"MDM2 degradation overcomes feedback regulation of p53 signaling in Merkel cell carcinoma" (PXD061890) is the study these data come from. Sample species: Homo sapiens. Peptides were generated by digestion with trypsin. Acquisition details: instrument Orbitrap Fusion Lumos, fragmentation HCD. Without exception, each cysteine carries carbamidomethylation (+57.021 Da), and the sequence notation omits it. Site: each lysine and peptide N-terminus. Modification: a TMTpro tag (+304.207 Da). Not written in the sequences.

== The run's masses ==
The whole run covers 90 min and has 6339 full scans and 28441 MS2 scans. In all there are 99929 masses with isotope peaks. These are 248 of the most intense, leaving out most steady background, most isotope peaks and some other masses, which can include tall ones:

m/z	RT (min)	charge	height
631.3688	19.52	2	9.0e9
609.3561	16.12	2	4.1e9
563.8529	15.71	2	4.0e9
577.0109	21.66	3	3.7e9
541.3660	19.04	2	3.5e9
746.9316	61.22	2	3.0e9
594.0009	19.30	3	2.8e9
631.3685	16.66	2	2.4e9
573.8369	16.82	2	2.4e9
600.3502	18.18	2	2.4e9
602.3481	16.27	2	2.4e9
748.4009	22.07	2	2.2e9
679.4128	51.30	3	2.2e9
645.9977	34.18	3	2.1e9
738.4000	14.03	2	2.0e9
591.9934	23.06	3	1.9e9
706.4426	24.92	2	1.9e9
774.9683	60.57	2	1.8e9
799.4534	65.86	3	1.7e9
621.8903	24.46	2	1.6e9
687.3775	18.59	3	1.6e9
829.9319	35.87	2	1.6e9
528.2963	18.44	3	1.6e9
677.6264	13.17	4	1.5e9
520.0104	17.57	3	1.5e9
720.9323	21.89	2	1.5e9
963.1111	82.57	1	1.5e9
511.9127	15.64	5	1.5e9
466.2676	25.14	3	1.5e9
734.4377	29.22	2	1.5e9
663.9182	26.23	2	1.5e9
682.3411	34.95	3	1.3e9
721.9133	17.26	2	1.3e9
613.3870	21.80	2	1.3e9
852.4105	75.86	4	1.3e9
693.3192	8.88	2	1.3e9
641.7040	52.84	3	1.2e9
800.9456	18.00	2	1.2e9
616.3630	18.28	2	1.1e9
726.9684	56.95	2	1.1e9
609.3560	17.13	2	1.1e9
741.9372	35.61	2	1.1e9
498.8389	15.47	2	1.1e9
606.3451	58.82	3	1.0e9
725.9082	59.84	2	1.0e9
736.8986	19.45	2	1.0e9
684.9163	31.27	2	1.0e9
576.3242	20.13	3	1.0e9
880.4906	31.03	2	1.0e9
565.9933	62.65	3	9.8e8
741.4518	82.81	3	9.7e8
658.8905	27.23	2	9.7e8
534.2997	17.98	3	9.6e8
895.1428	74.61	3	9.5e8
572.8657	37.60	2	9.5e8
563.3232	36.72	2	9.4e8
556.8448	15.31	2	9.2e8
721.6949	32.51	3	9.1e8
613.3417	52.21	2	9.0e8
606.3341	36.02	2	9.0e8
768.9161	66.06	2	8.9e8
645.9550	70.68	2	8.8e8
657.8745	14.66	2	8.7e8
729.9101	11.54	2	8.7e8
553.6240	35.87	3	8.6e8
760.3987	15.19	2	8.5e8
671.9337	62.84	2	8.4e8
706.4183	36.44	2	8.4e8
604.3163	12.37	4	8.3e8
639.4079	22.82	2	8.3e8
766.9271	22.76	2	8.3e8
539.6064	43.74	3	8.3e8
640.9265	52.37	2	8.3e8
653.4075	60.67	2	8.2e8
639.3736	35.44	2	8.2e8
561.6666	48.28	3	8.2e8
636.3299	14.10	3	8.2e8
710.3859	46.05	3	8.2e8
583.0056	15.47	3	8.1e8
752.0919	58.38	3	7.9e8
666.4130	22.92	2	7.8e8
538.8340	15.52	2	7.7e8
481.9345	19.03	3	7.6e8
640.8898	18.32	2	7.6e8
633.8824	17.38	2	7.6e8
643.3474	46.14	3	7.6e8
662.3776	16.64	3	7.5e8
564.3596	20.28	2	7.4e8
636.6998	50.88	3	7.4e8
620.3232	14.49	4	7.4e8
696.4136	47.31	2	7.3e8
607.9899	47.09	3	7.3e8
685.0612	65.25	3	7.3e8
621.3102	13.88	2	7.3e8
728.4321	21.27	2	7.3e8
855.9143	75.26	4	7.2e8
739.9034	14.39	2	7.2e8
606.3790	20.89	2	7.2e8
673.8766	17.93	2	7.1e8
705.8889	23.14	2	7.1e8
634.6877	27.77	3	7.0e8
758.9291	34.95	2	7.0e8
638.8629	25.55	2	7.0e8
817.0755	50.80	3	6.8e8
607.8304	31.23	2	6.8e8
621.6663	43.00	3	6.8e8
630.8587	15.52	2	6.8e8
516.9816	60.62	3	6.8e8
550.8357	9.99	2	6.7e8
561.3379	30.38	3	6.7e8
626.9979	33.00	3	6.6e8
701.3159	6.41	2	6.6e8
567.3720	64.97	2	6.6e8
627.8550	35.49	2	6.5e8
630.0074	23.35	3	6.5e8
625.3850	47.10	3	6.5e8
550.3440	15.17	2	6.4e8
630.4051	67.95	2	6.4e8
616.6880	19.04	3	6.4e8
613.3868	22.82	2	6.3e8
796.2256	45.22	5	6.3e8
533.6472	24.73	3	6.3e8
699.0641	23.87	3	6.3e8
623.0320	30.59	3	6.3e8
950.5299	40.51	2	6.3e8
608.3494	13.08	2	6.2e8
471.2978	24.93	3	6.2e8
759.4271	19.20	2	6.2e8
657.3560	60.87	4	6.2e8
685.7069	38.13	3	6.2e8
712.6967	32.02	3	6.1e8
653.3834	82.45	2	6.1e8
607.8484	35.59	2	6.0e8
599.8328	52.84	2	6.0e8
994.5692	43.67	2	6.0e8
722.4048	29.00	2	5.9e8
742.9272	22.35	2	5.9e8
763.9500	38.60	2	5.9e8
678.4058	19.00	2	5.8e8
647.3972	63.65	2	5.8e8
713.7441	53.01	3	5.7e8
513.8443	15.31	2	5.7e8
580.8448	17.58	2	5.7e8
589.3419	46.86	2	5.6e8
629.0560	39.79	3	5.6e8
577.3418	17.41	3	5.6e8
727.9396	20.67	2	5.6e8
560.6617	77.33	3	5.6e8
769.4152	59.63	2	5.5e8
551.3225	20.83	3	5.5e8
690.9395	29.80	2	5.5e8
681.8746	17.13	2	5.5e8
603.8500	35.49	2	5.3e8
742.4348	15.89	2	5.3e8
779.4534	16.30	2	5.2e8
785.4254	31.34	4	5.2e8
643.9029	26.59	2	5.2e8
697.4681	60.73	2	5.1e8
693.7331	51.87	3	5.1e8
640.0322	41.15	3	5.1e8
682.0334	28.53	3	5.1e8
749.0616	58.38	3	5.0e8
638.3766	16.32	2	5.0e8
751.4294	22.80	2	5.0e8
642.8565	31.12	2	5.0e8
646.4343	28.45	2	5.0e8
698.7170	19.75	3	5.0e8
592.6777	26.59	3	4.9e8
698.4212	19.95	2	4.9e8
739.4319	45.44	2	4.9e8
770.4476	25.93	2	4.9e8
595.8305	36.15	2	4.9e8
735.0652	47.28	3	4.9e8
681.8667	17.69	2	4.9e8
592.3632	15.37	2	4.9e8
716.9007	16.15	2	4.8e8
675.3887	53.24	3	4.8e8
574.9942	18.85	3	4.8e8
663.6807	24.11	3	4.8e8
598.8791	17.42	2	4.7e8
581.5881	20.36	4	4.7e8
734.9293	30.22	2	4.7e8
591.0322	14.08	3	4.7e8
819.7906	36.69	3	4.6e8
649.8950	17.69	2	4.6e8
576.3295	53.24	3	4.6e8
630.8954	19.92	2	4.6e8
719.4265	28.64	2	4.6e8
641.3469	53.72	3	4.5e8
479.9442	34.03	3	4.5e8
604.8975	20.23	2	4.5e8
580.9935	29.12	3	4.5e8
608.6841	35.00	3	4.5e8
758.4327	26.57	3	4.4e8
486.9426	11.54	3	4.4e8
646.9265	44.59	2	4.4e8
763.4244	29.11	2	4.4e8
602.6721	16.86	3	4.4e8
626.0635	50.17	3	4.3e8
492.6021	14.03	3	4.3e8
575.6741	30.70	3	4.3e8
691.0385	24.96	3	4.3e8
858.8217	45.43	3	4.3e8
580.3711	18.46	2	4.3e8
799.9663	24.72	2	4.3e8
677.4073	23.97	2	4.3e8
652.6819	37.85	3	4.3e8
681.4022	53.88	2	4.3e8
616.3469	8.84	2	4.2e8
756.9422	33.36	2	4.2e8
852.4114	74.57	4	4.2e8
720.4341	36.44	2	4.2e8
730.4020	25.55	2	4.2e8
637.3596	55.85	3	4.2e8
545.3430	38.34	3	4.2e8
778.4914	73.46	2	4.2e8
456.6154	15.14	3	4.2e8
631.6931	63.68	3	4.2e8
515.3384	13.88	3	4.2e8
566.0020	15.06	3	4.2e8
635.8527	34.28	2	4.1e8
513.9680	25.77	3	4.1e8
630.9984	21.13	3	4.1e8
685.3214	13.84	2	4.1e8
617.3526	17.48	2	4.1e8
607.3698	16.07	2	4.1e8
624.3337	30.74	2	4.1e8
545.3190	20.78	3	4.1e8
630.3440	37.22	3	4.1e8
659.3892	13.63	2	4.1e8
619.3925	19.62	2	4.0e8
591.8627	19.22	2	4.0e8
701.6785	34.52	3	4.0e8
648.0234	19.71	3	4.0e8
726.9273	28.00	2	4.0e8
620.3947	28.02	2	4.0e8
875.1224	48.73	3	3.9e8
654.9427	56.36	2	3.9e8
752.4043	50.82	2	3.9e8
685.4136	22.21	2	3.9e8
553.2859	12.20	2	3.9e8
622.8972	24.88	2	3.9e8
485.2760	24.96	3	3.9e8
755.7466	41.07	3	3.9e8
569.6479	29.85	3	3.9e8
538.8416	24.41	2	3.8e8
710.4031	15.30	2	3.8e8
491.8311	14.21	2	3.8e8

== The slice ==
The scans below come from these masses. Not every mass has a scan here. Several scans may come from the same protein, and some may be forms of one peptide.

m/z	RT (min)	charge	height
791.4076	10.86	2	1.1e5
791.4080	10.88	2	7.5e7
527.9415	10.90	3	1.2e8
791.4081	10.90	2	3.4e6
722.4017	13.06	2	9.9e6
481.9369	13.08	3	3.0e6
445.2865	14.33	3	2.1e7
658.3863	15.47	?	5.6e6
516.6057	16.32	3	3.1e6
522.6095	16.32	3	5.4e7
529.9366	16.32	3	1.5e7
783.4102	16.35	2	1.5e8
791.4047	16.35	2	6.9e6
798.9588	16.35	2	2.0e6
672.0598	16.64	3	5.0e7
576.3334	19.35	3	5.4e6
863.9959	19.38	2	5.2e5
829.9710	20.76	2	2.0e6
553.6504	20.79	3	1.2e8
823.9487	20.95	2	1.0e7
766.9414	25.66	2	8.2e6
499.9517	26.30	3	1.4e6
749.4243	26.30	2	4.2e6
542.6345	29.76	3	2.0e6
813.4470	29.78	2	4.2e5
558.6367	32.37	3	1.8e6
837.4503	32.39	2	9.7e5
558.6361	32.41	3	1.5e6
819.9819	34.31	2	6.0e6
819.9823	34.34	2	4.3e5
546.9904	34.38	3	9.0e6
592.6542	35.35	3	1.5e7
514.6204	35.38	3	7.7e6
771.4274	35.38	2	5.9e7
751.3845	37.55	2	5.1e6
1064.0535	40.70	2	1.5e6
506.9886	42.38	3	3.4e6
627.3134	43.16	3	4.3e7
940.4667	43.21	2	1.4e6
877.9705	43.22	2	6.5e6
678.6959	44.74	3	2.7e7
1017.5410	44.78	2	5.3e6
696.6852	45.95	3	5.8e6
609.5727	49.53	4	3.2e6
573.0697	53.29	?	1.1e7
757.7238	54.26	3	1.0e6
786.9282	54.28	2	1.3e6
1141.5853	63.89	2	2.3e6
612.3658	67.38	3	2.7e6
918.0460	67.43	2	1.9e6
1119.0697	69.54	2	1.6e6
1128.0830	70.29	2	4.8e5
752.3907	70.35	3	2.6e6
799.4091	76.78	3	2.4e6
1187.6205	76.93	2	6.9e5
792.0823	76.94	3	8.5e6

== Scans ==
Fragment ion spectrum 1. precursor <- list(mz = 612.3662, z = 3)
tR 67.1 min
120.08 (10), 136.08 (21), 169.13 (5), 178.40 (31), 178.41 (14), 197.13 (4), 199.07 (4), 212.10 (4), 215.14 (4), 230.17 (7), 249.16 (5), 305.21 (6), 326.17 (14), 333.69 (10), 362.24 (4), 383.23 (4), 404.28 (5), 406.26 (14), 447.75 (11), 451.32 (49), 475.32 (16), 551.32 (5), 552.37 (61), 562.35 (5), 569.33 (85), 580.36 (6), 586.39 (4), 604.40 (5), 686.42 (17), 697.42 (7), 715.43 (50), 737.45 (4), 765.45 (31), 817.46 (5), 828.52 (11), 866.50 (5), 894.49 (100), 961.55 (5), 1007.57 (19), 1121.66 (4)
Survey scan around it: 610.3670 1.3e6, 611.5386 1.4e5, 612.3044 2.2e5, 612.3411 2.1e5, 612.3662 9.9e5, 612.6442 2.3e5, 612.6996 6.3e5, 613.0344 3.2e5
Matched peaks:
m/z 451.32: y1
m/z 552.37: y2
m/z 715.43: y3
m/z 828.52: y4
m/z 406.26: b1
m/z 569.33: b2
m/z 765.45: b4
m/z 894.49: b5
m/z 1007.57: b6
m/z 697.42: y3-H2O
m/z 551.32: b2-H2O
m/z 737.45: a4
m/z 866.50: a5
m/z 169.13: internal PV-CO
m/z 197.13: internal PV
m/z 326.17: internal PVE
m/z 136.08: Imm-Y
m/z 305.21: tag ion
Call: TYPVEILYTK
Est. probability: 99%

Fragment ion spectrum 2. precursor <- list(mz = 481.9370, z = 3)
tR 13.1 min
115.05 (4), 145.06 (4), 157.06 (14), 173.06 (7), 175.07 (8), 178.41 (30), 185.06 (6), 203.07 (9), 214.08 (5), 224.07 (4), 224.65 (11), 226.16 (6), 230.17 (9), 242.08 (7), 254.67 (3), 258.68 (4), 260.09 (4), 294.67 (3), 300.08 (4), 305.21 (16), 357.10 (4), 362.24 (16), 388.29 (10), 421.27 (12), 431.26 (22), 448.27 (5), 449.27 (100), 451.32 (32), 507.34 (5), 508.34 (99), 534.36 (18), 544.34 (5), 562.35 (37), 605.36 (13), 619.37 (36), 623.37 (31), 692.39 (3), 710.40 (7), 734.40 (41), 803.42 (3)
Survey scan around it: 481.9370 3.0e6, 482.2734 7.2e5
Matched peaks:
m/z 451.32: y1
m/z 226.16: y1++
m/z 508.34: y2
m/z 254.67: y2++
m/z 623.37: y3
m/z 710.40: y4
m/z 362.24: b1
m/z 449.27: b2
m/z 562.35: b3
m/z 619.37: b4
m/z 734.40: b5
m/z 605.36: y3-H2O
m/z 692.39: y4-H2O
m/z 431.26: b2-H2O
m/z 544.34: b3-H2O
m/z 803.42: b6-H2O
m/z 421.27: a2
m/z 534.36: a3
m/z 145.06: internal GD-CO
m/z 173.06: internal GD
m/z 175.07: internal DS-CO
m/z 185.06: internal DS-H2O
m/z 203.07: internal DS
m/z 242.08: internal GDS-H2O
m/z 260.09: internal GDS
m/z 305.21: tag ion
Call: GSLGDSDGK
Est. probability: 99%

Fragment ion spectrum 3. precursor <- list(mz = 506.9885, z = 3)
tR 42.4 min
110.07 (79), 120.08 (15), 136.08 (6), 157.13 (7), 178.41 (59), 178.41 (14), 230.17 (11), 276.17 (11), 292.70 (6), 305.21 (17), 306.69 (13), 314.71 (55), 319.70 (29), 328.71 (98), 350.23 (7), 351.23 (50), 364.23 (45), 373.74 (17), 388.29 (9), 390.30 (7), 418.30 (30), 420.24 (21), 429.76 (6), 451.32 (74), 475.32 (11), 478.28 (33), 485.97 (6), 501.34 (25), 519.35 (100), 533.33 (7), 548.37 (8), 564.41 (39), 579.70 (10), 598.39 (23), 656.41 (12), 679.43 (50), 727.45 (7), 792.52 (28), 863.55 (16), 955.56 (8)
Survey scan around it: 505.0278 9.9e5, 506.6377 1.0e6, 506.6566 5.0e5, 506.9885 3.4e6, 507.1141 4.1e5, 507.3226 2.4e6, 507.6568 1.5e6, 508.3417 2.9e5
Matched peaks:
m/z 451.32: y1
m/z 564.41: y2
m/z 679.43: y3
m/z 792.52: y4
m/z 863.55: y5
m/z 418.30: b1
m/z 519.35: b2
m/z 656.41: b3
m/z 328.71: b3++
m/z 727.45: b4
m/z 364.23: b4++
m/z 955.56: b6
m/z 478.28: b6++
m/z 501.34: b2-H2O
m/z 319.70: b3-H2O++
m/z 390.30: a1
m/z 110.07: Imm-H
m/z 305.21: tag ion
Call: ITHALDLK
Est. probability: 99%

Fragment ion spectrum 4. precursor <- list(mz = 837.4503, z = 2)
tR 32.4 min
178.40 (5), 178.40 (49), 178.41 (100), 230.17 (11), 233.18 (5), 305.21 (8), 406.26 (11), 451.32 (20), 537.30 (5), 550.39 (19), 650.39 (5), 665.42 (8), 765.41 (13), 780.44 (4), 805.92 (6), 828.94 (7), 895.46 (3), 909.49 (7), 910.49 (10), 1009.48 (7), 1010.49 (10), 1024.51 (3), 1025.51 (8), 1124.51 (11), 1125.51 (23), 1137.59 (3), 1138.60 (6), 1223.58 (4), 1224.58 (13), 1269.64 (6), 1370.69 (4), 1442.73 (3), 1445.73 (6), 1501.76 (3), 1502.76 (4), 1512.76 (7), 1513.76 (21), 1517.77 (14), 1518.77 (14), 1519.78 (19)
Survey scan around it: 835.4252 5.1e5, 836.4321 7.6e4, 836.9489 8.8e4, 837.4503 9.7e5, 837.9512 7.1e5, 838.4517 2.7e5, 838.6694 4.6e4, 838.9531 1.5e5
Matched peaks:
m/z 451.32: y1
m/z 550.39: y2
m/z 665.42: y3
m/z 780.44: y4
m/z 909.49: y5
m/z 1024.51: y6
m/z 1137.59: y7
m/z 406.26: b1
m/z 537.30: b2
m/z 650.39: b3
m/z 765.41: b4
m/z 1009.48: b6
m/z 1124.51: b7
m/z 1223.58: b8
m/z 305.21: tag ion
Call: TMLDEDDVK
Est. probability: 99%

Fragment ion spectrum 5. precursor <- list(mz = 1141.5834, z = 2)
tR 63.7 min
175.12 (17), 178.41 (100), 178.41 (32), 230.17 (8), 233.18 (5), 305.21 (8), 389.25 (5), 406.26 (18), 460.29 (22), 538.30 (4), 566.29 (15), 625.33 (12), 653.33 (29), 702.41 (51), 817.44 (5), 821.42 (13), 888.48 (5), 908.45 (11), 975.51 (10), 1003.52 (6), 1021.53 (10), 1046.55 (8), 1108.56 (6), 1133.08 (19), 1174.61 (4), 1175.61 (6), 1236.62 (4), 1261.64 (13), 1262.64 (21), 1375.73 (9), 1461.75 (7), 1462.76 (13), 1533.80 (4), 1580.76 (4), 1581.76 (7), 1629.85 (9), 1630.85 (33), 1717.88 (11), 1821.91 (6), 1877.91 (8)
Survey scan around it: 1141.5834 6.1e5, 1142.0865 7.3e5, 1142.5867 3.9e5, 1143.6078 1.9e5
Matched peaks:
m/z 175.12: y1
m/z 389.25: y3
m/z 460.29: y4
m/z 702.41: y6
m/z 817.44: y7
m/z 888.48: y8
m/z 975.51: y9
m/z 1046.55: y10
m/z 1174.61: y11
m/z 1261.64: y12
m/z 1461.75: y14
m/z 1629.85: y16
m/z 406.26: b1
m/z 566.29: b2
m/z 653.33: b3
m/z 821.42: b5
m/z 908.45: b6
m/z 1021.53: b7
m/z 1108.56: b8
m/z 1236.62: b9
m/z 1580.76: b13
m/z 1003.52: b7-H2O
m/z 538.30: a2
m/z 625.33: a3
m/z 1133.08: parent-NH3++
m/z 305.21: tag ion
m/z 1175.61: y11 isotope
m/z 1581.76: b13 isotope
Call: TCSPASLSQASADLEATLR
Est. probability: 99%

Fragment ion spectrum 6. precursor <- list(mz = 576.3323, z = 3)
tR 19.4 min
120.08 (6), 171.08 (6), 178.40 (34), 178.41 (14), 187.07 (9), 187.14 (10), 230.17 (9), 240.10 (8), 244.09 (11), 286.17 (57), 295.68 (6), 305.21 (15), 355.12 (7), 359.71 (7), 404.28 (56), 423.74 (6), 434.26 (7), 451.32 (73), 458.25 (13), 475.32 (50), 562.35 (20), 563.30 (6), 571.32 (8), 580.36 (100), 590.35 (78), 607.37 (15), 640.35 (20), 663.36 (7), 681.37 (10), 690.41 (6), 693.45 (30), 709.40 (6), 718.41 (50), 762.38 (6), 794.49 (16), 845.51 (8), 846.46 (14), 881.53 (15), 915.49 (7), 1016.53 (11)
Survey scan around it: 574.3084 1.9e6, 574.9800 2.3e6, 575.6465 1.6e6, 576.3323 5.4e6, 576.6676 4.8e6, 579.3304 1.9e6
Matched peaks:
m/z 451.32: y1
m/z 580.36: y2
m/z 693.45: y3
m/z 794.49: y4
m/z 881.53: y5
m/z 404.28: b1
m/z 475.32: b2
m/z 590.35: b3
m/z 718.41: b4
m/z 846.46: b5
m/z 915.49: b6-H2O
m/z 1016.53: b7-H2O
m/z 562.35: a3
m/z 690.41: a4
m/z 187.07: internal AD
m/z 244.09: internal DQ
m/z 305.21: tag ion
Call: VADQQSTLEK
Est. probability: 99%

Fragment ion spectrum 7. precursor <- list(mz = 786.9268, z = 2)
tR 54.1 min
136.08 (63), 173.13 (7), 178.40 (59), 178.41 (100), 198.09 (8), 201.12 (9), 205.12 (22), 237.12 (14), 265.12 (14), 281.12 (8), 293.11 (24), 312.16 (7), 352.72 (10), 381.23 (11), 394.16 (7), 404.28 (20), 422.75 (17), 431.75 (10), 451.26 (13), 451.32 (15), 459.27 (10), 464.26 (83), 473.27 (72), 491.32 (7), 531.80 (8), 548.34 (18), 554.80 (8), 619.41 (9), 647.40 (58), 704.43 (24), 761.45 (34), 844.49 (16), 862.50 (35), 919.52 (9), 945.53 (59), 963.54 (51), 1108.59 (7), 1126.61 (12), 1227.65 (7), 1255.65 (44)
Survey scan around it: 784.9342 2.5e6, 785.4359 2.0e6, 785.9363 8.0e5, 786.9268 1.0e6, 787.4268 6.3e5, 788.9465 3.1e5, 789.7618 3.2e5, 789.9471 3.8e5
Matched peaks:
m/z 205.12: y2
m/z 404.28: b1
m/z 491.32: b2
m/z 548.34: b3
m/z 647.40: b4
m/z 704.43: b5
m/z 761.45: b6
m/z 862.50: b7
m/z 963.54: b8
m/z 1126.61: b9
m/z 1255.65: b10
m/z 844.49: b7-H2O
m/z 945.53: b8-H2O
m/z 1108.59: b9-H2O
m/z 619.41: a4
m/z 1227.65: a10
m/z 173.13: internal IS-CO
m/z 201.12: internal IS
m/z 237.12: internal TY-CO
m/z 265.12: internal TY
m/z 293.11: internal YE
m/z 394.16: internal TYE
m/z 136.08: Imm-Y
Call: VSGVGGTTYEISV
Est. probability: 99%

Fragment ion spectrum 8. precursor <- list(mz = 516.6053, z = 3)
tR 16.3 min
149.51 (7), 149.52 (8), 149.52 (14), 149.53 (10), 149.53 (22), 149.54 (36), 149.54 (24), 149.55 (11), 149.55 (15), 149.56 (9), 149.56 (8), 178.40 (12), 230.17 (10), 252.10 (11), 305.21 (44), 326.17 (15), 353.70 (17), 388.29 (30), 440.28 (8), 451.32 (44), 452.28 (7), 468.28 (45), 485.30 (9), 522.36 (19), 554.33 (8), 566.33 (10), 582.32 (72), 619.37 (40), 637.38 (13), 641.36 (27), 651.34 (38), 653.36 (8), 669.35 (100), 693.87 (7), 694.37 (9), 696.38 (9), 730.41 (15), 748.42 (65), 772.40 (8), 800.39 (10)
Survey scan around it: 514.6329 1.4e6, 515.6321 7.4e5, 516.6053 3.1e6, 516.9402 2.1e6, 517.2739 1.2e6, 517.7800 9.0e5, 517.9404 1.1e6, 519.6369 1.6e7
Matched peaks:
m/z 451.32: y1
m/z 522.36: y2
m/z 619.37: y3
m/z 748.42: y4
m/z 468.28: b1
m/z 582.32: b2
m/z 669.35: b3
m/z 800.39: b4
m/z 730.41: y4-H2O
m/z 651.34: b3-H2O
m/z 440.28: a1
m/z 554.33: a2
m/z 641.36: a3
m/z 772.40: a4
m/z 305.21: tag ion
Call: YNSMED[Dehydrated]AK
Est. probability: 50%
Could also be: YNSME[Dehydrated]DAK [40%]
Too few site-determining ions to place the modification firmly.

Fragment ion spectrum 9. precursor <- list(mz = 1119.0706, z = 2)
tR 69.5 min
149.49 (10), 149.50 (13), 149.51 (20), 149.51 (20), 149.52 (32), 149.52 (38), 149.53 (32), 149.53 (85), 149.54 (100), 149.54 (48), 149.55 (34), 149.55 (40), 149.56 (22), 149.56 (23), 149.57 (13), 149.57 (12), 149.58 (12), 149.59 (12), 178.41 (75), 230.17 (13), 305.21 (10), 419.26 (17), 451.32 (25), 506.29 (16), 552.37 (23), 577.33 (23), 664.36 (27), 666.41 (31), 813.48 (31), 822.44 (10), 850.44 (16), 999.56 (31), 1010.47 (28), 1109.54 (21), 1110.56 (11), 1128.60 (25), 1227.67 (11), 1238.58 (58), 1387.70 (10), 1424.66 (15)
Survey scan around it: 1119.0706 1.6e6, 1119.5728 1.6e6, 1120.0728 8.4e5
Matched peaks:
m/z 451.32: y1
m/z 552.37: y2
m/z 666.41: y3
m/z 813.48: y4
m/z 999.56: y5
m/z 1128.60: y6
m/z 1227.67: y7
m/z 1387.70: y8
m/z 419.26: b1
m/z 506.29: b2
m/z 577.33: b3
m/z 664.36: b4
m/z 850.44: b5
m/z 1010.47: b6
m/z 1109.54: b7
m/z 1238.58: b8
m/z 1424.66: b9
m/z 822.44: a5
m/z 1110.56: parent-NH3++
m/z 305.21: tag ion
Call: NSASWCVEWFNTK
Est. probability: 99%

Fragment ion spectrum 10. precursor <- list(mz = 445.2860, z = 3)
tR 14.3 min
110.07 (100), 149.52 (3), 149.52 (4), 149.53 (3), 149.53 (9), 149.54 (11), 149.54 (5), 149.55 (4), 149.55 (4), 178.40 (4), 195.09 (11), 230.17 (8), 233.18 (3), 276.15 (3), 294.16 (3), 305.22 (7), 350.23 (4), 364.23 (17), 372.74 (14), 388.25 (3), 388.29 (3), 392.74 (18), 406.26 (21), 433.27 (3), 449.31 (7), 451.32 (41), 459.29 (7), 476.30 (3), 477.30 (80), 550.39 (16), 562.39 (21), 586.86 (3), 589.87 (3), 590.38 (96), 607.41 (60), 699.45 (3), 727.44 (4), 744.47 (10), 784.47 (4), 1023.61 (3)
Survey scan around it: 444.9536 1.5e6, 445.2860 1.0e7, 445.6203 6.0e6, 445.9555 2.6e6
Matched peaks:
m/z 451.32: y1
m/z 550.39: y2
m/z 607.41: y3
m/z 744.47: y4
m/z 372.74: y4++
m/z 406.26: b1
m/z 477.30: b2
m/z 590.38: b3
m/z 727.44: b4
m/z 364.23: b4++
m/z 784.47: b5
m/z 392.74: b5++
m/z 459.29: b2-H2O
m/z 449.31: a2
m/z 562.39: a3
m/z 699.45: a4
m/z 195.09: internal HG
m/z 294.16: internal HGV
m/z 110.07: Imm-H
m/z 305.22: tag ion
Call: TALHGVK
Est. probability: 99%

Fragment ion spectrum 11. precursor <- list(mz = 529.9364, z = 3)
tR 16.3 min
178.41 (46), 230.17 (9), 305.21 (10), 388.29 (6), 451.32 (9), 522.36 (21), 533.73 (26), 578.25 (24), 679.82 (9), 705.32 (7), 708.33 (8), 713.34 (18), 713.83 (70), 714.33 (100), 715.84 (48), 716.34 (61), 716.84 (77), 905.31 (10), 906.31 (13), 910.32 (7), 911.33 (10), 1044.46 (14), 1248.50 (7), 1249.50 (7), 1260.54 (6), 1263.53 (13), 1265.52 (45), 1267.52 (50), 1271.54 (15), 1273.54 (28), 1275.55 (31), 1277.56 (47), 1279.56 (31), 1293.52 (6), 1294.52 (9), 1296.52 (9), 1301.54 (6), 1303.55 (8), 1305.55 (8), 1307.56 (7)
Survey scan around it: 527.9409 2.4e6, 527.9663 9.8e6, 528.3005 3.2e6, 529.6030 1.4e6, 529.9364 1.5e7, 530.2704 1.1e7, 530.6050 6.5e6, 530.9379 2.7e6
Matched peaks: none made
Call: no confident match

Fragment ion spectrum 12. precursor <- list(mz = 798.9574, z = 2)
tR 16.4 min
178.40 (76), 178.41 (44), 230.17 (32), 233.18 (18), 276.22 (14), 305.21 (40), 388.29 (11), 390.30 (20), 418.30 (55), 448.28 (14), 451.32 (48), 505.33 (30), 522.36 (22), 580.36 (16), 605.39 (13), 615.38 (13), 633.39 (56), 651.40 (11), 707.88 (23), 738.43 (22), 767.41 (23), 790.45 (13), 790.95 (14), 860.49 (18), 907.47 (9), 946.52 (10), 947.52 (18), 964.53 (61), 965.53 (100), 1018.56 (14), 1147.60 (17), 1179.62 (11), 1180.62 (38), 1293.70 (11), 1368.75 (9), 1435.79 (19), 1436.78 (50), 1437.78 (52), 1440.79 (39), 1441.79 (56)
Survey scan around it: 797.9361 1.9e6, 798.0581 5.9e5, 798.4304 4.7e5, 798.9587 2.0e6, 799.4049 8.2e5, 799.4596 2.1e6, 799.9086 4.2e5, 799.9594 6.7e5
Matched peaks:
m/z 451.32: y1
m/z 580.36: y2
m/z 651.40: y3
m/z 738.43: y4
m/z 964.53: y6
m/z 1179.62: y8
m/z 418.30: b1
m/z 505.33: b2
m/z 633.39: b3
m/z 946.52: b6
m/z 615.38: b3-H2O
m/z 390.30: a1
m/z 605.39: a3
m/z 790.45: parent-NH3++
m/z 305.21: tag ion
m/z 790.95: parent-NH3++ isotope
Call: LSQPESAEK
Est. probability: 99%

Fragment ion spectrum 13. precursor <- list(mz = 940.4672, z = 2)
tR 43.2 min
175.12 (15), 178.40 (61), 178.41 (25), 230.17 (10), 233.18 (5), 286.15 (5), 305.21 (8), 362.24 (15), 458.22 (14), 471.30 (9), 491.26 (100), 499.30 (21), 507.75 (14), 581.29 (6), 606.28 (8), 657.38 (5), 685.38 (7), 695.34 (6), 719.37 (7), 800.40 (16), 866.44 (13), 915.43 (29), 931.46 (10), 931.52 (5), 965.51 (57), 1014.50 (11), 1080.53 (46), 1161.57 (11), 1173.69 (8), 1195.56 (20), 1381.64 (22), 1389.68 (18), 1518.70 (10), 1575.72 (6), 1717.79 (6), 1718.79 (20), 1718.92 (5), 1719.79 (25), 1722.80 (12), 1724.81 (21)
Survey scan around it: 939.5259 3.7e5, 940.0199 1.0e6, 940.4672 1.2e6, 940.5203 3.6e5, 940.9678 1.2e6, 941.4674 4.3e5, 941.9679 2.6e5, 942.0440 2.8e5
Matched peaks:
m/z 175.12: y1
m/z 491.26: y4
m/z 606.28: y5
m/z 719.37: y6
m/z 866.44: y7
m/z 965.51: y8
m/z 1080.53: y9
m/z 1195.56: y10
m/z 1381.64: y11
m/z 1518.70: y12
m/z 362.24: b1
m/z 499.30: b2
m/z 685.38: b3
m/z 800.40: b4
m/z 915.43: b5
m/z 1014.50: b6
m/z 507.75: b6++
m/z 1161.57: b7
m/z 581.29: b7++
m/z 1389.68: b9
m/z 695.34: b9++
m/z 286.15: y2-NH3
m/z 471.30: a2
m/z 657.38: a3
m/z 931.46: parent-H2O++
m/z 305.21: tag ion
Call: GHWDDVFLDSTQR
Est. probability: 99%

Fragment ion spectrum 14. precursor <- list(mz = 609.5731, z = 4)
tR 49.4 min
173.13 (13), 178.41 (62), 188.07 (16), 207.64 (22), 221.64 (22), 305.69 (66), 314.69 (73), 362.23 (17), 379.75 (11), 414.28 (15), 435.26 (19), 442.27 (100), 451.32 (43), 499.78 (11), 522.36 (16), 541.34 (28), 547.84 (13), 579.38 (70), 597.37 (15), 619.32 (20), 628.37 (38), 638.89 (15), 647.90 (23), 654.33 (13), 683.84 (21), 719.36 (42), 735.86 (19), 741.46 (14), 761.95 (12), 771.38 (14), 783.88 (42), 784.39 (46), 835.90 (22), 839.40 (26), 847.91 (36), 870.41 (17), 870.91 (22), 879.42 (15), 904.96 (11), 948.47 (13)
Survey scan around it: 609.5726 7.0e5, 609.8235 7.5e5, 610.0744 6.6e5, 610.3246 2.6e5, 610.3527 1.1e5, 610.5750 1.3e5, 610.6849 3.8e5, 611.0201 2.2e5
Matched peaks: none made
Call: none found

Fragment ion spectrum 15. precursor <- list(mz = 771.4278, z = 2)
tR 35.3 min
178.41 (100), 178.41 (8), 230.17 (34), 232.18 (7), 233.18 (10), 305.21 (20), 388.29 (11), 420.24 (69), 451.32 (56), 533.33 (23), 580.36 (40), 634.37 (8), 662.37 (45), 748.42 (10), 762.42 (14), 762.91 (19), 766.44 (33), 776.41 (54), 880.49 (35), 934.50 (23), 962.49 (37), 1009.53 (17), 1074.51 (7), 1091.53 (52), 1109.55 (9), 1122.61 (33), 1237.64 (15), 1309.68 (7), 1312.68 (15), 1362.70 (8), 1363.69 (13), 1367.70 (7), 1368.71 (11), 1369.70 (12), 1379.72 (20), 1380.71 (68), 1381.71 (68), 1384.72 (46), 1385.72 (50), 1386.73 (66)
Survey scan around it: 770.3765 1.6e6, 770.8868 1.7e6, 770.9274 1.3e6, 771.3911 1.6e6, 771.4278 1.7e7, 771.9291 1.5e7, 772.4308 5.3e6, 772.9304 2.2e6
Matched peaks:
m/z 451.32: y1
m/z 580.36: y2
m/z 766.44: y3
m/z 880.49: y4
m/z 1009.53: y5
m/z 1122.61: y6
m/z 420.24: b1
m/z 533.33: b2
m/z 662.37: b3
m/z 776.41: b4
m/z 962.49: b5
m/z 1091.53: b6
m/z 1074.51: b6-NH3
m/z 634.37: a3
m/z 748.42: a4
m/z 934.50: a5
m/z 762.42: parent-H2O++
m/z 762.91: parent-NH3++
m/z 305.21: tag ion
Call: DLENWEK
Est. probability: 99%

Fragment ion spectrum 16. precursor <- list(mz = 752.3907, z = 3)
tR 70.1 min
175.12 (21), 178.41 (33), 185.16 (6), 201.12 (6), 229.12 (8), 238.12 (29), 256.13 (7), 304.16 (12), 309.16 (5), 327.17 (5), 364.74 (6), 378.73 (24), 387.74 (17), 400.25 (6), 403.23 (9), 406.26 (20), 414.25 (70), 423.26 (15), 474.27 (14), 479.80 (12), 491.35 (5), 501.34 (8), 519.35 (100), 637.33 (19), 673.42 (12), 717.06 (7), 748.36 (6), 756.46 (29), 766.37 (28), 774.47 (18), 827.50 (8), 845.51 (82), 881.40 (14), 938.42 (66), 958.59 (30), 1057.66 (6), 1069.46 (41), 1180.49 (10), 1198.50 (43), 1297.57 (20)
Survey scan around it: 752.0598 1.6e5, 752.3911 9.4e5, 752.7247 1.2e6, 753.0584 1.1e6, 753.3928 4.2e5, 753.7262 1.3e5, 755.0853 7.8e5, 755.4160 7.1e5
Matched peaks:
m/z 175.12: y1
m/z 304.16: y2
m/z 403.23: y3
m/z 474.27: y4
m/z 637.33: y5
m/z 766.37: y6
m/z 881.40: y7
m/z 938.42: y8
m/z 1069.46: y9
m/z 1198.50: y10
m/z 1297.57: y11
m/z 406.26: b1
m/z 519.35: b2
m/z 673.42: b4
m/z 774.47: b5
m/z 845.51: b6
m/z 958.59: b7
m/z 1057.66: b8
m/z 748.36: y6-H2O
m/z 1180.49: y10-H2O
m/z 501.34: b2-H2O
m/z 756.46: b5-H2O
m/z 827.50: b6-H2O
m/z 491.35: a2
m/z 201.12: internal VE-CO
m/z 229.12: internal VE
m/z 238.12: internal PGT-H2O
m/z 256.13: internal PGT
m/z 327.17: internal PGTA
Call: TIPGTALVEMGDEYAVER
Est. probability: 99%

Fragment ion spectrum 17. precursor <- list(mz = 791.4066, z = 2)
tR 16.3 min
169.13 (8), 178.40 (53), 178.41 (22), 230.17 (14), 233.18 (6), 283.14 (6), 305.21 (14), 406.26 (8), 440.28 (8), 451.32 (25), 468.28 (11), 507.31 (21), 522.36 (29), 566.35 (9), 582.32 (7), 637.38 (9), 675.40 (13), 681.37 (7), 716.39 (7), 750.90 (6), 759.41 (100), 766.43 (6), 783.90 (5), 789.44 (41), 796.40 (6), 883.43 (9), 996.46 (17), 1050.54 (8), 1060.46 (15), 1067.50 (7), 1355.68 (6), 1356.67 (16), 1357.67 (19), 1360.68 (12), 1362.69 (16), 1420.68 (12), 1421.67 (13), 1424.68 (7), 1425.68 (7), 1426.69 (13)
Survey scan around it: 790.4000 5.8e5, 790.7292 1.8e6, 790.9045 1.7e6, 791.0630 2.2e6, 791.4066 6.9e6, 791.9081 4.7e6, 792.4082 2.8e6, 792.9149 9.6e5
Matched peaks:
m/z 451.32: y1
m/z 522.36: y2
m/z 637.38: y3
m/z 766.43: y4
m/z 468.28: b1
m/z 582.32: b2
m/z 1060.46: b6
m/z 1050.54: y7-CH4SO
m/z 996.46: b6-CH4SO
m/z 1067.50: b7-CH4SO
m/z 440.28: a1
m/z 759.41: parent-CH4SO++
m/z 305.21: tag ion
Call: YNSM[Oxidation]EDAK
Est. probability: 99%

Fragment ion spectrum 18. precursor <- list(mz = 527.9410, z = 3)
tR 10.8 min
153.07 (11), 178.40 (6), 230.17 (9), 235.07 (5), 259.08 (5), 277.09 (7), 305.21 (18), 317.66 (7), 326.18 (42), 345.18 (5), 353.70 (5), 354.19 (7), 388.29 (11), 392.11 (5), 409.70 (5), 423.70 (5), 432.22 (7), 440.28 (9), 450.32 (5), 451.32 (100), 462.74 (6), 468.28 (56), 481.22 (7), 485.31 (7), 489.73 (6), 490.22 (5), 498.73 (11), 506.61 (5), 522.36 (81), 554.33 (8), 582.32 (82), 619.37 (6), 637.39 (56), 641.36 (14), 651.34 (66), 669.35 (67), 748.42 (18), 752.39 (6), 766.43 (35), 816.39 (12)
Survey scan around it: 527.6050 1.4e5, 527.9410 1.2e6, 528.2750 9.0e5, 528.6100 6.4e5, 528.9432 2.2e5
Same neutral mass as scan 17, in a different charge state, but 6 min earlier. The peaks in common include scan 17's b1, b2, y1, y2, y3 and y4.
Matched peaks:
m/z 451.32: y1
m/z 522.36: y2
m/z 637.39: y3
m/z 766.43: y4
m/z 468.28: b1
m/z 582.32: b2
m/z 669.35: b3
m/z 816.39: b4
m/z 619.37: y3-H2O
m/z 748.42: y4-H2O
m/z 651.34: b3-H2O
m/z 752.39: b4-CH4SO
m/z 440.28: a1
m/z 554.33: a2
m/z 641.36: a3
m/z 506.61: parent-CH4SO+++
m/z 235.07: internal SM[Oxidation]
m/z 259.08: internal M[Oxidation]E-H2O
m/z 277.09: internal M[Oxidation]E
m/z 392.11: internal M[Oxidation]ED
m/z 305.21: tag ion
Call: YNSM[Oxidation]EDAK
Est. probability: 99%

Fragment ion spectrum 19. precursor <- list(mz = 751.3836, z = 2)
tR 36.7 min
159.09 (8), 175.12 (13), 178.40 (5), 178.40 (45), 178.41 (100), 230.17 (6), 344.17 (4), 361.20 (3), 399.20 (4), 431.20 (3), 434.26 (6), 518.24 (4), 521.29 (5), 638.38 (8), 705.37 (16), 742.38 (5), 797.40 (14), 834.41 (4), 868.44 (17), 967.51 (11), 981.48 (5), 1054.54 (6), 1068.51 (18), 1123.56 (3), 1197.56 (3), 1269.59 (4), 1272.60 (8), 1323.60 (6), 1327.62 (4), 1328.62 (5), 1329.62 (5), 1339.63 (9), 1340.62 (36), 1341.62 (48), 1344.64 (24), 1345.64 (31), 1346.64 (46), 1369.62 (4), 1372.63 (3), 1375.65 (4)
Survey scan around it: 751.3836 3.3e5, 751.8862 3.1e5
Matched peaks:
m/z 175.12: y1
m/z 361.20: y2
m/z 705.37: y6
m/z 834.41: y7
m/z 981.48: y8
m/z 1068.51: y9
m/z 434.26: b1
m/z 521.29: b2
m/z 797.40: b4
m/z 868.44: b5
m/z 967.51: b6
m/z 1054.54: b7
m/z 344.17: y2-NH3
m/z 431.20: y3-NH3
m/z 518.24: y4-NH3
m/z 1123.56: b8-H2O
m/z 742.38: parent-H2O++
m/z 159.09: Imm-W
Call: ESFEAVSSWR
Est. probability: 99%

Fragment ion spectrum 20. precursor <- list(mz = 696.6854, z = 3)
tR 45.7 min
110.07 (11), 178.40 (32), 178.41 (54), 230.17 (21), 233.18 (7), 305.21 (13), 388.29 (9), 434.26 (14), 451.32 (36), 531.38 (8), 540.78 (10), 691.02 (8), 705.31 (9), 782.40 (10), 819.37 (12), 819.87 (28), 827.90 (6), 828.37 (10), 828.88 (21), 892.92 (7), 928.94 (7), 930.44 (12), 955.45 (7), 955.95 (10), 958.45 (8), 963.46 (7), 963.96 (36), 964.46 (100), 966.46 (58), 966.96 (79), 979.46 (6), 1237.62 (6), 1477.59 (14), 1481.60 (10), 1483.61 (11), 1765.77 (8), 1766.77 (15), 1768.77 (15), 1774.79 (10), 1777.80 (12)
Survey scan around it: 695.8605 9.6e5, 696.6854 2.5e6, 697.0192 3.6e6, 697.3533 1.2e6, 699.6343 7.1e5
Matched peaks:
m/z 451.32: y1
m/z 540.78: y6++
m/z 827.90: y11++
m/z 434.26: b1
m/z 782.40: b4
m/z 691.02: parent-NH3+++
m/z 305.21: tag ion
Call: ESFNPESYELDK + a sodium ion in place of a proton (+21.982 Da) (site open)
Est. probability: 40%

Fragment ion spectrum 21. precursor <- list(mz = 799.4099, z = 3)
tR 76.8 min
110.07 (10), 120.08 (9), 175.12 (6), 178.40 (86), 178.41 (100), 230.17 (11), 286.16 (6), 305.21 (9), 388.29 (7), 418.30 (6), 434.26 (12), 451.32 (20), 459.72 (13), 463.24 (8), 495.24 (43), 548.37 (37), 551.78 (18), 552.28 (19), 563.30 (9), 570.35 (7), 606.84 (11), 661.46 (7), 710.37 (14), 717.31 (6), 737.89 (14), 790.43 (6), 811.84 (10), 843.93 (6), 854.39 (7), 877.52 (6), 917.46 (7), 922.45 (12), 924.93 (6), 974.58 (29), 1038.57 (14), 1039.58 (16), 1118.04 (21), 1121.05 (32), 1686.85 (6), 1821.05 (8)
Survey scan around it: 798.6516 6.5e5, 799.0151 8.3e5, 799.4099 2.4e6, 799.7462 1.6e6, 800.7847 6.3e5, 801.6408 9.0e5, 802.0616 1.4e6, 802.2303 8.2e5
Matched peaks:
m/z 451.32: y1
m/z 548.37: y2
m/z 661.46: y3
m/z 606.84: y8++
m/z 737.89: y10++
m/z 1686.85: y12
m/z 843.93: y12++
m/z 917.46: y13++
m/z 434.26: b1
m/z 563.30: b2
m/z 710.37: b3
m/z 922.45: b5
m/z 120.08: Imm-F
m/z 305.21: tag ion
Call: EEFPDFDEETGILPK + a sodium ion in place of a proton (+21.982 Da) (site open)
Est. probability: 90%

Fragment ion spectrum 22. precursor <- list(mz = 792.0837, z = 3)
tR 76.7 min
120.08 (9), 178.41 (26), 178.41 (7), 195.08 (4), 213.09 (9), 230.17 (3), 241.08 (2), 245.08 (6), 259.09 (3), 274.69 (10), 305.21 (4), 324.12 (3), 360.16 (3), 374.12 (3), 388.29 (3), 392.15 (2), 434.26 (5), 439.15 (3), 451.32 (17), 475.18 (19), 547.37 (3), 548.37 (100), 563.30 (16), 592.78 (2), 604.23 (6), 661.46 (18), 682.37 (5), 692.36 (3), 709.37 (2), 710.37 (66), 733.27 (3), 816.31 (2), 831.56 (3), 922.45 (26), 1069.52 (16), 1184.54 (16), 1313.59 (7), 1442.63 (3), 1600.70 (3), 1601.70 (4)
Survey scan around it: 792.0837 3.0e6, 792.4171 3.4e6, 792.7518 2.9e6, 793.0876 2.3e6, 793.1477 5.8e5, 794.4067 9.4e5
Against scan 21, this peptide measures about 21.98 Da lighter. Recurring here: scan 21's b1, b2, b3, b5, y1, y2 and y3.
Matched peaks:
m/z 451.32: y1
m/z 548.37: y2
m/z 274.69: y2++
m/z 661.46: y3
m/z 831.56: y5
m/z 434.26: b1
m/z 563.30: b2
m/z 710.37: b3
m/z 922.45: b5
m/z 1069.52: b6
m/z 1184.54: b7
m/z 1313.59: b8
m/z 1442.63: b9
m/z 1600.70: b11
m/z 692.36: b3-H2O
m/z 682.37: a3
m/z 213.09: internal PD
m/z 241.08: internal EE-H2O
m/z 245.08: internal DE
m/z 259.09: internal EE
m/z 360.16: internal FPD
m/z 374.12: internal DEE
m/z 392.15: internal FDE
m/z 475.18: internal PDFD
m/z 604.23: internal PDFDE
m/z 733.27: internal PDFDEE
m/z 120.08: Imm-F
m/z 305.21: tag ion
m/z 1601.70: b11 isotope
Call: EEFPDFDEETGILPK
Est. probability: 99%

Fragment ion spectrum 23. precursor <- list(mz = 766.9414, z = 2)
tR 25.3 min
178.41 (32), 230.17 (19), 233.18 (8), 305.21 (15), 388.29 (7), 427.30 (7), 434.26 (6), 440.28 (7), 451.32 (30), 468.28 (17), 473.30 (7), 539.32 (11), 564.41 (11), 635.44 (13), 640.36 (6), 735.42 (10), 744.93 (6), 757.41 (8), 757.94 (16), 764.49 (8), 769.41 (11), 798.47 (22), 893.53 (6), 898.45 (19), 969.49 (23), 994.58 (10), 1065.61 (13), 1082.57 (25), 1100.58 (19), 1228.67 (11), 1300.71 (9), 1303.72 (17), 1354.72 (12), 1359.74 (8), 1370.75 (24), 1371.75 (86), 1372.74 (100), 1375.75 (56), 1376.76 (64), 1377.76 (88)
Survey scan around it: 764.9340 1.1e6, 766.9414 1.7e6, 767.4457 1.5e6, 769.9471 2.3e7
Matched peaks:
m/z 451.32: y1
m/z 564.41: y2
m/z 635.44: y3
m/z 764.49: y4
m/z 893.53: y5
m/z 994.58: y6
m/z 1065.61: y7
m/z 468.28: b1
m/z 539.32: b2
m/z 640.36: b3
m/z 769.41: b4
m/z 898.45: b5
m/z 969.49: b6
m/z 1082.57: b7
m/z 440.28: a1
m/z 757.94: parent-H2O++
m/z 305.21: tag ion
Call: YATEEALK
Est. probability: 99%

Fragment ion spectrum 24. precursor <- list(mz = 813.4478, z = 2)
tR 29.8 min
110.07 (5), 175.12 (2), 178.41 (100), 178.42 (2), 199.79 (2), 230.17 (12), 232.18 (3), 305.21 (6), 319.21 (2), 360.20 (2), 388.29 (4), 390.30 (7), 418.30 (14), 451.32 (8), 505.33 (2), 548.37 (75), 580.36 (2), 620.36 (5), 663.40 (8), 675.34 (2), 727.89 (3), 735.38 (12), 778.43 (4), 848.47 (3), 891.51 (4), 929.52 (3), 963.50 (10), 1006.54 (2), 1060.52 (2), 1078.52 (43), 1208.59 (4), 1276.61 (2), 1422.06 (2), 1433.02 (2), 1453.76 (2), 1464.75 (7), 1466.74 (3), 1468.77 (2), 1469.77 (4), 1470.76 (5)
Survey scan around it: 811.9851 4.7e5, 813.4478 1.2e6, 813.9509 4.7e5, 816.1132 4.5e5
Matched peaks:
m/z 451.32: y1
m/z 548.37: y2
m/z 663.40: y3
m/z 778.43: y4
m/z 891.51: y5
m/z 1006.54: y6
m/z 1208.59: y8
m/z 418.30: b1
m/z 505.33: b2
m/z 620.36: b3
m/z 735.38: b4
m/z 848.47: b5
m/z 963.50: b6
m/z 1078.52: b7
m/z 1060.52: b7-H2O
m/z 390.30: a1
m/z 305.21: tag ion
Call: ISDDIDDPK
Est. probability: 99%

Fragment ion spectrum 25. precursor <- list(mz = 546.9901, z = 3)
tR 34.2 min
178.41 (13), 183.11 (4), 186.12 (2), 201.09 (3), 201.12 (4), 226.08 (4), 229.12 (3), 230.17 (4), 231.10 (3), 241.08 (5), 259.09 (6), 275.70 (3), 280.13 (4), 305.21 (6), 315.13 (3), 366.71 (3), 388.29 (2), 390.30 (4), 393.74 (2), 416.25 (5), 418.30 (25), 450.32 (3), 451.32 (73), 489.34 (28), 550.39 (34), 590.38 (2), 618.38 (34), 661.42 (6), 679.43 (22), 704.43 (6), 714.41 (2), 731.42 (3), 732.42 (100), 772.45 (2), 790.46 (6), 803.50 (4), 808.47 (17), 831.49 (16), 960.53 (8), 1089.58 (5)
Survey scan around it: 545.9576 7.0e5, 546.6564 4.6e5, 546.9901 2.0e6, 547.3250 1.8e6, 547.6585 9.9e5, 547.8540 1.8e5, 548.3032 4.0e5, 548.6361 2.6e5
Matched peaks:
m/z 451.32: y1
m/z 550.39: y2
m/z 275.70: y2++
m/z 679.43: y3
m/z 808.47: y4
m/z 418.30: b1
m/z 489.34: b2
m/z 618.38: b3
m/z 732.42: b4
m/z 831.49: b5
m/z 960.53: b6
m/z 1089.58: b7
m/z 661.42: y3-H2O
m/z 790.46: y4-H2O
m/z 714.41: b4-H2O
m/z 390.30: a1
m/z 590.38: a3
m/z 704.43: a4
m/z 803.50: a5
m/z 201.09: internal AE
m/z 201.12: internal VE-CO
m/z 229.12: internal VE
m/z 231.10: internal EE-CO
m/z 241.08: internal EE-H2O
m/z 259.09: internal EE
m/z 315.13: internal AEN
m/z 305.21: tag ion
Call: IAENVEEVK
Est. probability: 99%

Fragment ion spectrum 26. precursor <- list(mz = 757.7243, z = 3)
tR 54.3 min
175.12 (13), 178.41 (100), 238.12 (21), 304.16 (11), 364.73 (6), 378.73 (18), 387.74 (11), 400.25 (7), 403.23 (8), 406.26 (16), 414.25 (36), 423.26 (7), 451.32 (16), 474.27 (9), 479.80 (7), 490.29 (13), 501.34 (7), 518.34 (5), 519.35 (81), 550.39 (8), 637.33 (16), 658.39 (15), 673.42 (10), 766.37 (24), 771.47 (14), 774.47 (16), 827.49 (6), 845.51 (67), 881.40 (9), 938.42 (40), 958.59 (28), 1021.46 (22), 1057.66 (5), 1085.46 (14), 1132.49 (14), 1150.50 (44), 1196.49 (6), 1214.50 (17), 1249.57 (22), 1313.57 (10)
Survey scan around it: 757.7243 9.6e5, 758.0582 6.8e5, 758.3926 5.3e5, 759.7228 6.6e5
Against scan 16, this peptide measures about 16.00 Da heavier. Shared peaks include scan 16's y1, y2, y3, y4, y5, y6, y7 and y8. Shifted by that mass: that scan's y9 to 1085.46, y10 to 1214.50, y11 to 1313.57.
Matched peaks:
m/z 175.12: y1
m/z 304.16: y2
m/z 403.23: y3
m/z 474.27: y4
m/z 637.33: y5
m/z 766.37: y6
m/z 881.40: y7
m/z 938.42: y8
m/z 1085.46: y9
m/z 1214.50: y10
m/z 1313.57: y11
m/z 406.26: b1
m/z 519.35: b2
m/z 673.42: b4
m/z 774.47: b5
m/z 845.51: b6
m/z 958.59: b7
m/z 1057.66: b8
m/z 1021.46: y9-CH4SO
m/z 1150.50: y10-CH4SO
m/z 1196.49: y10-H2O
m/z 1249.57: y11-CH4SO
m/z 501.34: b2-H2O
m/z 827.49: b6-H2O
Call: TIPGTALVEM[Oxidation]GDEYAVER
Est. probability: 99%

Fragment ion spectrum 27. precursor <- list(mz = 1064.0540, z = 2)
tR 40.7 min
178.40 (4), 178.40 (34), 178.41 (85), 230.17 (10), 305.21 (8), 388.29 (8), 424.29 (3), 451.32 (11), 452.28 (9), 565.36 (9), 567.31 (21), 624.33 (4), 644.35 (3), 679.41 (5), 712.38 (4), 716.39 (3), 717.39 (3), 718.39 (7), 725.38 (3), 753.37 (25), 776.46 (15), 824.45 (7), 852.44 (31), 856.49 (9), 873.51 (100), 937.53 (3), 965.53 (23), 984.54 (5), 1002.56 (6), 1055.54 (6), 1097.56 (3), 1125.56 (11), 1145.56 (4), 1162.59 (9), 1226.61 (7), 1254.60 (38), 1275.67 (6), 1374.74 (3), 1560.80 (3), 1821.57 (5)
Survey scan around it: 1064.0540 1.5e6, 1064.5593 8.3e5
Matched peaks:
m/z 451.32: y1
m/z 565.36: y2
m/z 679.41: y3
m/z 776.46: y4
m/z 873.51: y5
m/z 1002.56: y6
m/z 1162.59: y7
m/z 1275.67: y8
m/z 1374.74: y9
m/z 1560.80: y11
m/z 452.28: b1
m/z 567.31: b2
m/z 624.33: b3
m/z 753.37: b4
m/z 852.44: b5
m/z 965.53: b6
m/z 1125.56: b7
m/z 1254.60: b8
m/z 856.49: y5-NH3
m/z 984.54: y6-H2O
m/z 1145.56: y7-NH3
m/z 424.29: a1
m/z 725.38: a4
m/z 824.45: a5
m/z 937.53: a6
m/z 1097.56: a7
m/z 1226.61: a8
m/z 1055.54: parent-NH3++
m/z 305.21: tag ion
Call: FDGEVICEPPNNK
Est. probability: 99%

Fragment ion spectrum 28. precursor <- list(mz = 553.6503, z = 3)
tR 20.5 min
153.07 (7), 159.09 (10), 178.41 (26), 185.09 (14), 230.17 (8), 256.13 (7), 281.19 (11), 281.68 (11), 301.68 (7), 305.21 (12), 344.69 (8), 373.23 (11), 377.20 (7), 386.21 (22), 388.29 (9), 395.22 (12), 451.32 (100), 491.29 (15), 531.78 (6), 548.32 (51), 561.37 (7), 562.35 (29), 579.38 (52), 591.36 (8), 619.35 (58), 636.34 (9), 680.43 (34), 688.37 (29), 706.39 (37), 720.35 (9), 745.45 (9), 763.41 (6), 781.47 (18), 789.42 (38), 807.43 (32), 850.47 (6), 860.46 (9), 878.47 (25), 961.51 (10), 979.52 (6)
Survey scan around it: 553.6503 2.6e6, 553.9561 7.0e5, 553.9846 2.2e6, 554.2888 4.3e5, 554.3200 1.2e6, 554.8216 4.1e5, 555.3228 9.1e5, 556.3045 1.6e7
Matched peaks:
m/z 451.32: y1
m/z 579.38: y2
m/z 680.43: y3
m/z 781.47: y4
m/z 491.29: b1
m/z 548.32: b2
m/z 619.35: b3
m/z 706.39: b4
m/z 807.43: b5
m/z 878.47: b6
m/z 979.52: b7
m/z 561.37: y2-H2O
m/z 562.35: y2-NH3
m/z 281.68: y2-NH3++
m/z 688.37: b4-H2O
m/z 789.42: b5-H2O
m/z 860.46: b6-H2O
m/z 961.51: b7-H2O
m/z 591.36: a3
m/z 850.47: a6
m/z 159.09: Imm-W
m/z 305.21: tag ion
Call: WGASTATTQK
Est. probability: 99%

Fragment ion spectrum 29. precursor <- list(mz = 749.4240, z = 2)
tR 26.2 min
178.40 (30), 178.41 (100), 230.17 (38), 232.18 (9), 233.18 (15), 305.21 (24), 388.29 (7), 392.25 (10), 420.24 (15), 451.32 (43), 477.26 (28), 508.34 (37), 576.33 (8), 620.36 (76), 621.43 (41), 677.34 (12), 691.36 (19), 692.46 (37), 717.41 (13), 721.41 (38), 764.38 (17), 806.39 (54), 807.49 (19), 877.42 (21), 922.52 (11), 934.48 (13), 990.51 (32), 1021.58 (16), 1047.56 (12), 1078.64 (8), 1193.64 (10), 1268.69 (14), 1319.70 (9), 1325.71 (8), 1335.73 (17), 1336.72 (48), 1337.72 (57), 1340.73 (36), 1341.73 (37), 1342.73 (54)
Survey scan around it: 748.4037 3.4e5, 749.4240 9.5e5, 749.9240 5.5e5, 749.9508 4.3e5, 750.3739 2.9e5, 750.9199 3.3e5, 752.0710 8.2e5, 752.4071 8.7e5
Matched peaks:
m/z 451.32: y1
m/z 508.34: y2
m/z 621.43: y3
m/z 692.46: y4
m/z 807.49: y5
m/z 922.52: y6
m/z 1021.58: y7
m/z 477.26: b2
m/z 576.33: b3
m/z 691.36: b4
m/z 806.39: b5
m/z 877.42: b6
m/z 990.51: b7
m/z 305.21: tag ion
Call: GDVDDALGK
Est. probability: 99%

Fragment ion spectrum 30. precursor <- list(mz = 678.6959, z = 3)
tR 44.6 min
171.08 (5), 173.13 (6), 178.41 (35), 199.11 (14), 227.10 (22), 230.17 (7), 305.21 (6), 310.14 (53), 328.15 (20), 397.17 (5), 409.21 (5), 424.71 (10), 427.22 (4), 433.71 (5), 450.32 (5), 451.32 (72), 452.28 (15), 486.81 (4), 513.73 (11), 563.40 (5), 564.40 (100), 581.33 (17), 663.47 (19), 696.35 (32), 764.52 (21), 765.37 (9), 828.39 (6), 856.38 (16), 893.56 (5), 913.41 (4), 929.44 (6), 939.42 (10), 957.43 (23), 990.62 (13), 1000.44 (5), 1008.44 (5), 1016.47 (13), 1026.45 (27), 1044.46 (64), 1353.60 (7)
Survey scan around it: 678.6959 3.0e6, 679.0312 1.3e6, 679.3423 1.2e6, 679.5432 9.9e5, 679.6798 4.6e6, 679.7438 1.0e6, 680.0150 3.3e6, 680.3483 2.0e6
Matched peaks:
m/z 451.32: y1
m/z 564.40: y2
m/z 663.47: y3
m/z 764.52: y4
m/z 893.56: y5
m/z 990.62: y6
m/z 452.28: b1
m/z 581.33: b2
m/z 696.35: b3
m/z 856.38: b4
m/z 957.43: b5
m/z 1044.46: b6
m/z 486.81: y6-H2O++
m/z 939.42: b5-H2O
m/z 1026.45: b6-H2O
m/z 1353.60: b9-H2O
m/z 828.39: a4
m/z 929.44: a5
m/z 1016.47: a6
m/z 199.11: internal PE-CO
m/z 227.10: internal PE
m/z 310.14: internal PET-H2O
m/z 328.15: internal PET
m/z 427.22: internal PETV
m/z 305.21: tag ion
Call: FEDCTSPETVIK
Est. probability: 99%

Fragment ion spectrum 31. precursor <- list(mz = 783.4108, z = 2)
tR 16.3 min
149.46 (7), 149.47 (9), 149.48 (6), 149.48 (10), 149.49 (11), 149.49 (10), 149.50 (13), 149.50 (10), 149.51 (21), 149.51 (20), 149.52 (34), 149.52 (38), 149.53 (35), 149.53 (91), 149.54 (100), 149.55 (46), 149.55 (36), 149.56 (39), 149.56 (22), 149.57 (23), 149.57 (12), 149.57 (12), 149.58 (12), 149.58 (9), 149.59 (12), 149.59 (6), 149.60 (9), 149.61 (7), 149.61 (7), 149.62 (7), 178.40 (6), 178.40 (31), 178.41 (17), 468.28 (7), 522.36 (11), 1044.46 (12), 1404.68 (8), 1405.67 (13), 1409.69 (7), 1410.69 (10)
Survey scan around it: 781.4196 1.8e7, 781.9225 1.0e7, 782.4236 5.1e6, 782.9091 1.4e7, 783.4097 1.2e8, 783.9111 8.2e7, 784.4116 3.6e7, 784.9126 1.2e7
Compared with scan 17, this peptide measures about 15.99 Da lighter. Shared peaks include that scan's b1 and y2. Moved by the same mass: that scan's b6 to 1044.46.
Matched peaks:
m/z 522.36: y2
m/z 468.28: b1
m/z 1044.46: b6
Call: YNSMEDAK
Est. probability: 90%

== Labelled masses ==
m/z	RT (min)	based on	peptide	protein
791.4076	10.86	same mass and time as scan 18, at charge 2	YNSM[Oxidation]EDAK	TXNDC5
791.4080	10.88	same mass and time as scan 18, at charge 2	YNSM[Oxidation]EDAK	TXNDC5
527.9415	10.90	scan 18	YNSM[Oxidation]EDAK	TXNDC5
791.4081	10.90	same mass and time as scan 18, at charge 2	YNSM[Oxidation]EDAK	TXNDC5
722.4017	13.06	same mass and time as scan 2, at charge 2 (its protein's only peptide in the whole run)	GSLGDSDGK	EFNB1 (rests on one peptide)
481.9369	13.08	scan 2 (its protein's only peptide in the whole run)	GSLGDSDGK	EFNB1 (rests on one peptide)
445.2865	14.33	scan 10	TALHGVK	ACIN1
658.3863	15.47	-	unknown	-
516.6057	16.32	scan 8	YNSMED[Dehydrated]AK (site uncertain)	TXNDC5
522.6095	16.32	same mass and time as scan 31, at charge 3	YNSMEDAK	TXNDC5
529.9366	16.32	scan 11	unknown	-
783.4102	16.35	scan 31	YNSMEDAK	TXNDC5
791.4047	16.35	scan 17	YNSM[Oxidation]EDAK	TXNDC5
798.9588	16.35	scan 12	LSQPESAEK	ACIN1
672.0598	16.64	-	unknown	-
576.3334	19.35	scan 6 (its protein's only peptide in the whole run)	VADQQSTLEK	DGCR6L (or a close relative) (rests on one peptide)
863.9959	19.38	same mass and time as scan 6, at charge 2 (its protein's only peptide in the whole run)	VADQQSTLEK	DGCR6L (or a close relative) (rests on one peptide)
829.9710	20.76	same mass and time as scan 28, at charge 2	WGASTATTQK	ACIN1
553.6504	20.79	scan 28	WGASTATTQK	ACIN1
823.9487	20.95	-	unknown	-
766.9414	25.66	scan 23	YATEEALK	UBE2H
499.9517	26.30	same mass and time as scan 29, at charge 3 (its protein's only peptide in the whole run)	GDVDDALGK	EDEM3 (rests on one peptide)
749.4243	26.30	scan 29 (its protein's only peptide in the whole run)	GDVDDALGK	EDEM3 (rests on one peptide)
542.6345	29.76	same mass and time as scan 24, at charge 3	ISDDIDDPK	IMPACT
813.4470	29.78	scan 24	ISDDIDDPK	IMPACT
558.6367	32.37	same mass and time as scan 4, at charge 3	TMLDEDDVK	DHX8
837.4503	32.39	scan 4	TMLDEDDVK	DHX8
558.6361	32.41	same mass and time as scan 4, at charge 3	TMLDEDDVK	DHX8
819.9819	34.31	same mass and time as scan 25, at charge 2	IAENVEEVK	STX1A
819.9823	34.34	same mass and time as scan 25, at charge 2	IAENVEEVK	STX1A
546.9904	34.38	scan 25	IAENVEEVK	STX1A
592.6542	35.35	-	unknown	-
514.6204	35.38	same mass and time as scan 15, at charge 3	DLENWEK	RPAP3
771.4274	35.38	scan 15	DLENWEK	RPAP3
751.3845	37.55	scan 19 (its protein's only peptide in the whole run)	ESFEAVSSWR	RAB23 (rests on one peptide)
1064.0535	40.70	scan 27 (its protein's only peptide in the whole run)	FDGEVICEPPNNK	ATP8B2 (rests on one peptide)
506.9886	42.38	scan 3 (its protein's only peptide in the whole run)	ITHALDLK	ABCA5 (rests on one peptide)
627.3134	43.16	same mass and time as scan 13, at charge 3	GHWDDVFLDSTQR	RPAP3
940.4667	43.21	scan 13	GHWDDVFLDSTQR	RPAP3
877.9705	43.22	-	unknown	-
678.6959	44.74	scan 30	FEDCTSPETVIK	DHX8
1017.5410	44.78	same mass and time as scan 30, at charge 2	FEDCTSPETVIK	DHX8
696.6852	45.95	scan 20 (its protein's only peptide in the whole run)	ESFNPESYELDK with a sodium ion in place of a proton (+21.982 Da) (unlocalised) (only a guess)	SEPHS1, if the peptide is right (rests on one peptide)
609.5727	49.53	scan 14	unknown	-
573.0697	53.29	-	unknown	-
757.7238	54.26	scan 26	TIPGTALVEM[Oxidation]GDEYAVER	HNRNPLL
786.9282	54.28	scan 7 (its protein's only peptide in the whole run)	VSGVGGTTYEISV	ZDHHC8 (or a close relative) (rests on one peptide)
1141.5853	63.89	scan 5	TCSPASLSQASADLEATLR	TRIM25
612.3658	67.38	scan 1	TYPVEILYTK	DHX8
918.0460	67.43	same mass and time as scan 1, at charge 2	TYPVEILYTK	DHX8
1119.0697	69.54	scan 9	NSASWCVEWFNTK	TRIM25
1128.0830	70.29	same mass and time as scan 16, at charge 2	TIPGTALVEMGDEYAVER	HNRNPLL
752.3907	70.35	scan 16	TIPGTALVEMGDEYAVER	HNRNPLL
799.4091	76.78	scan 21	EEFPDFDEETGILPK + a sodium ion in place of a proton (+21.982 Da) (site open)	DHX8
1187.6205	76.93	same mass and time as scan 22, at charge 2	EEFPDFDEETGILPK	DHX8
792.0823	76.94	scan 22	EEFPDFDEETGILPK	DHX8

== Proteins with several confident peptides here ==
- Scans 1, 4, 21, 22 and 30: 4 peptides of ATP-dependent RNA helicase DHX8 (DHX8, Q14562). These scans cover residues 132-140, 414-428, 648-659 and 741-750 of its 1220 residues.
- Scans 5 and 9: 2 peptides of E3 ubiquitin/ISG15 ligase TRIM25 (TRIM25, Q14258). These scans cover residues 185-203 and 545-557 of its 630 residues.
- Scans 10, 12 and 28: 3 peptides of Apoptotic chromatin condensation inducer in the nucleus (ACIN1, Q9UKV3). These scans cover residues 709-717, 851-860 and 1067-1073 of its 1341 residues.
- Scans 13 and 15: 2 peptides of RNA polymerase II-associated protein 3 (RPAP3, Q9H6T3). These scans cover residues 27-33 and 401-413 of its 665 residues.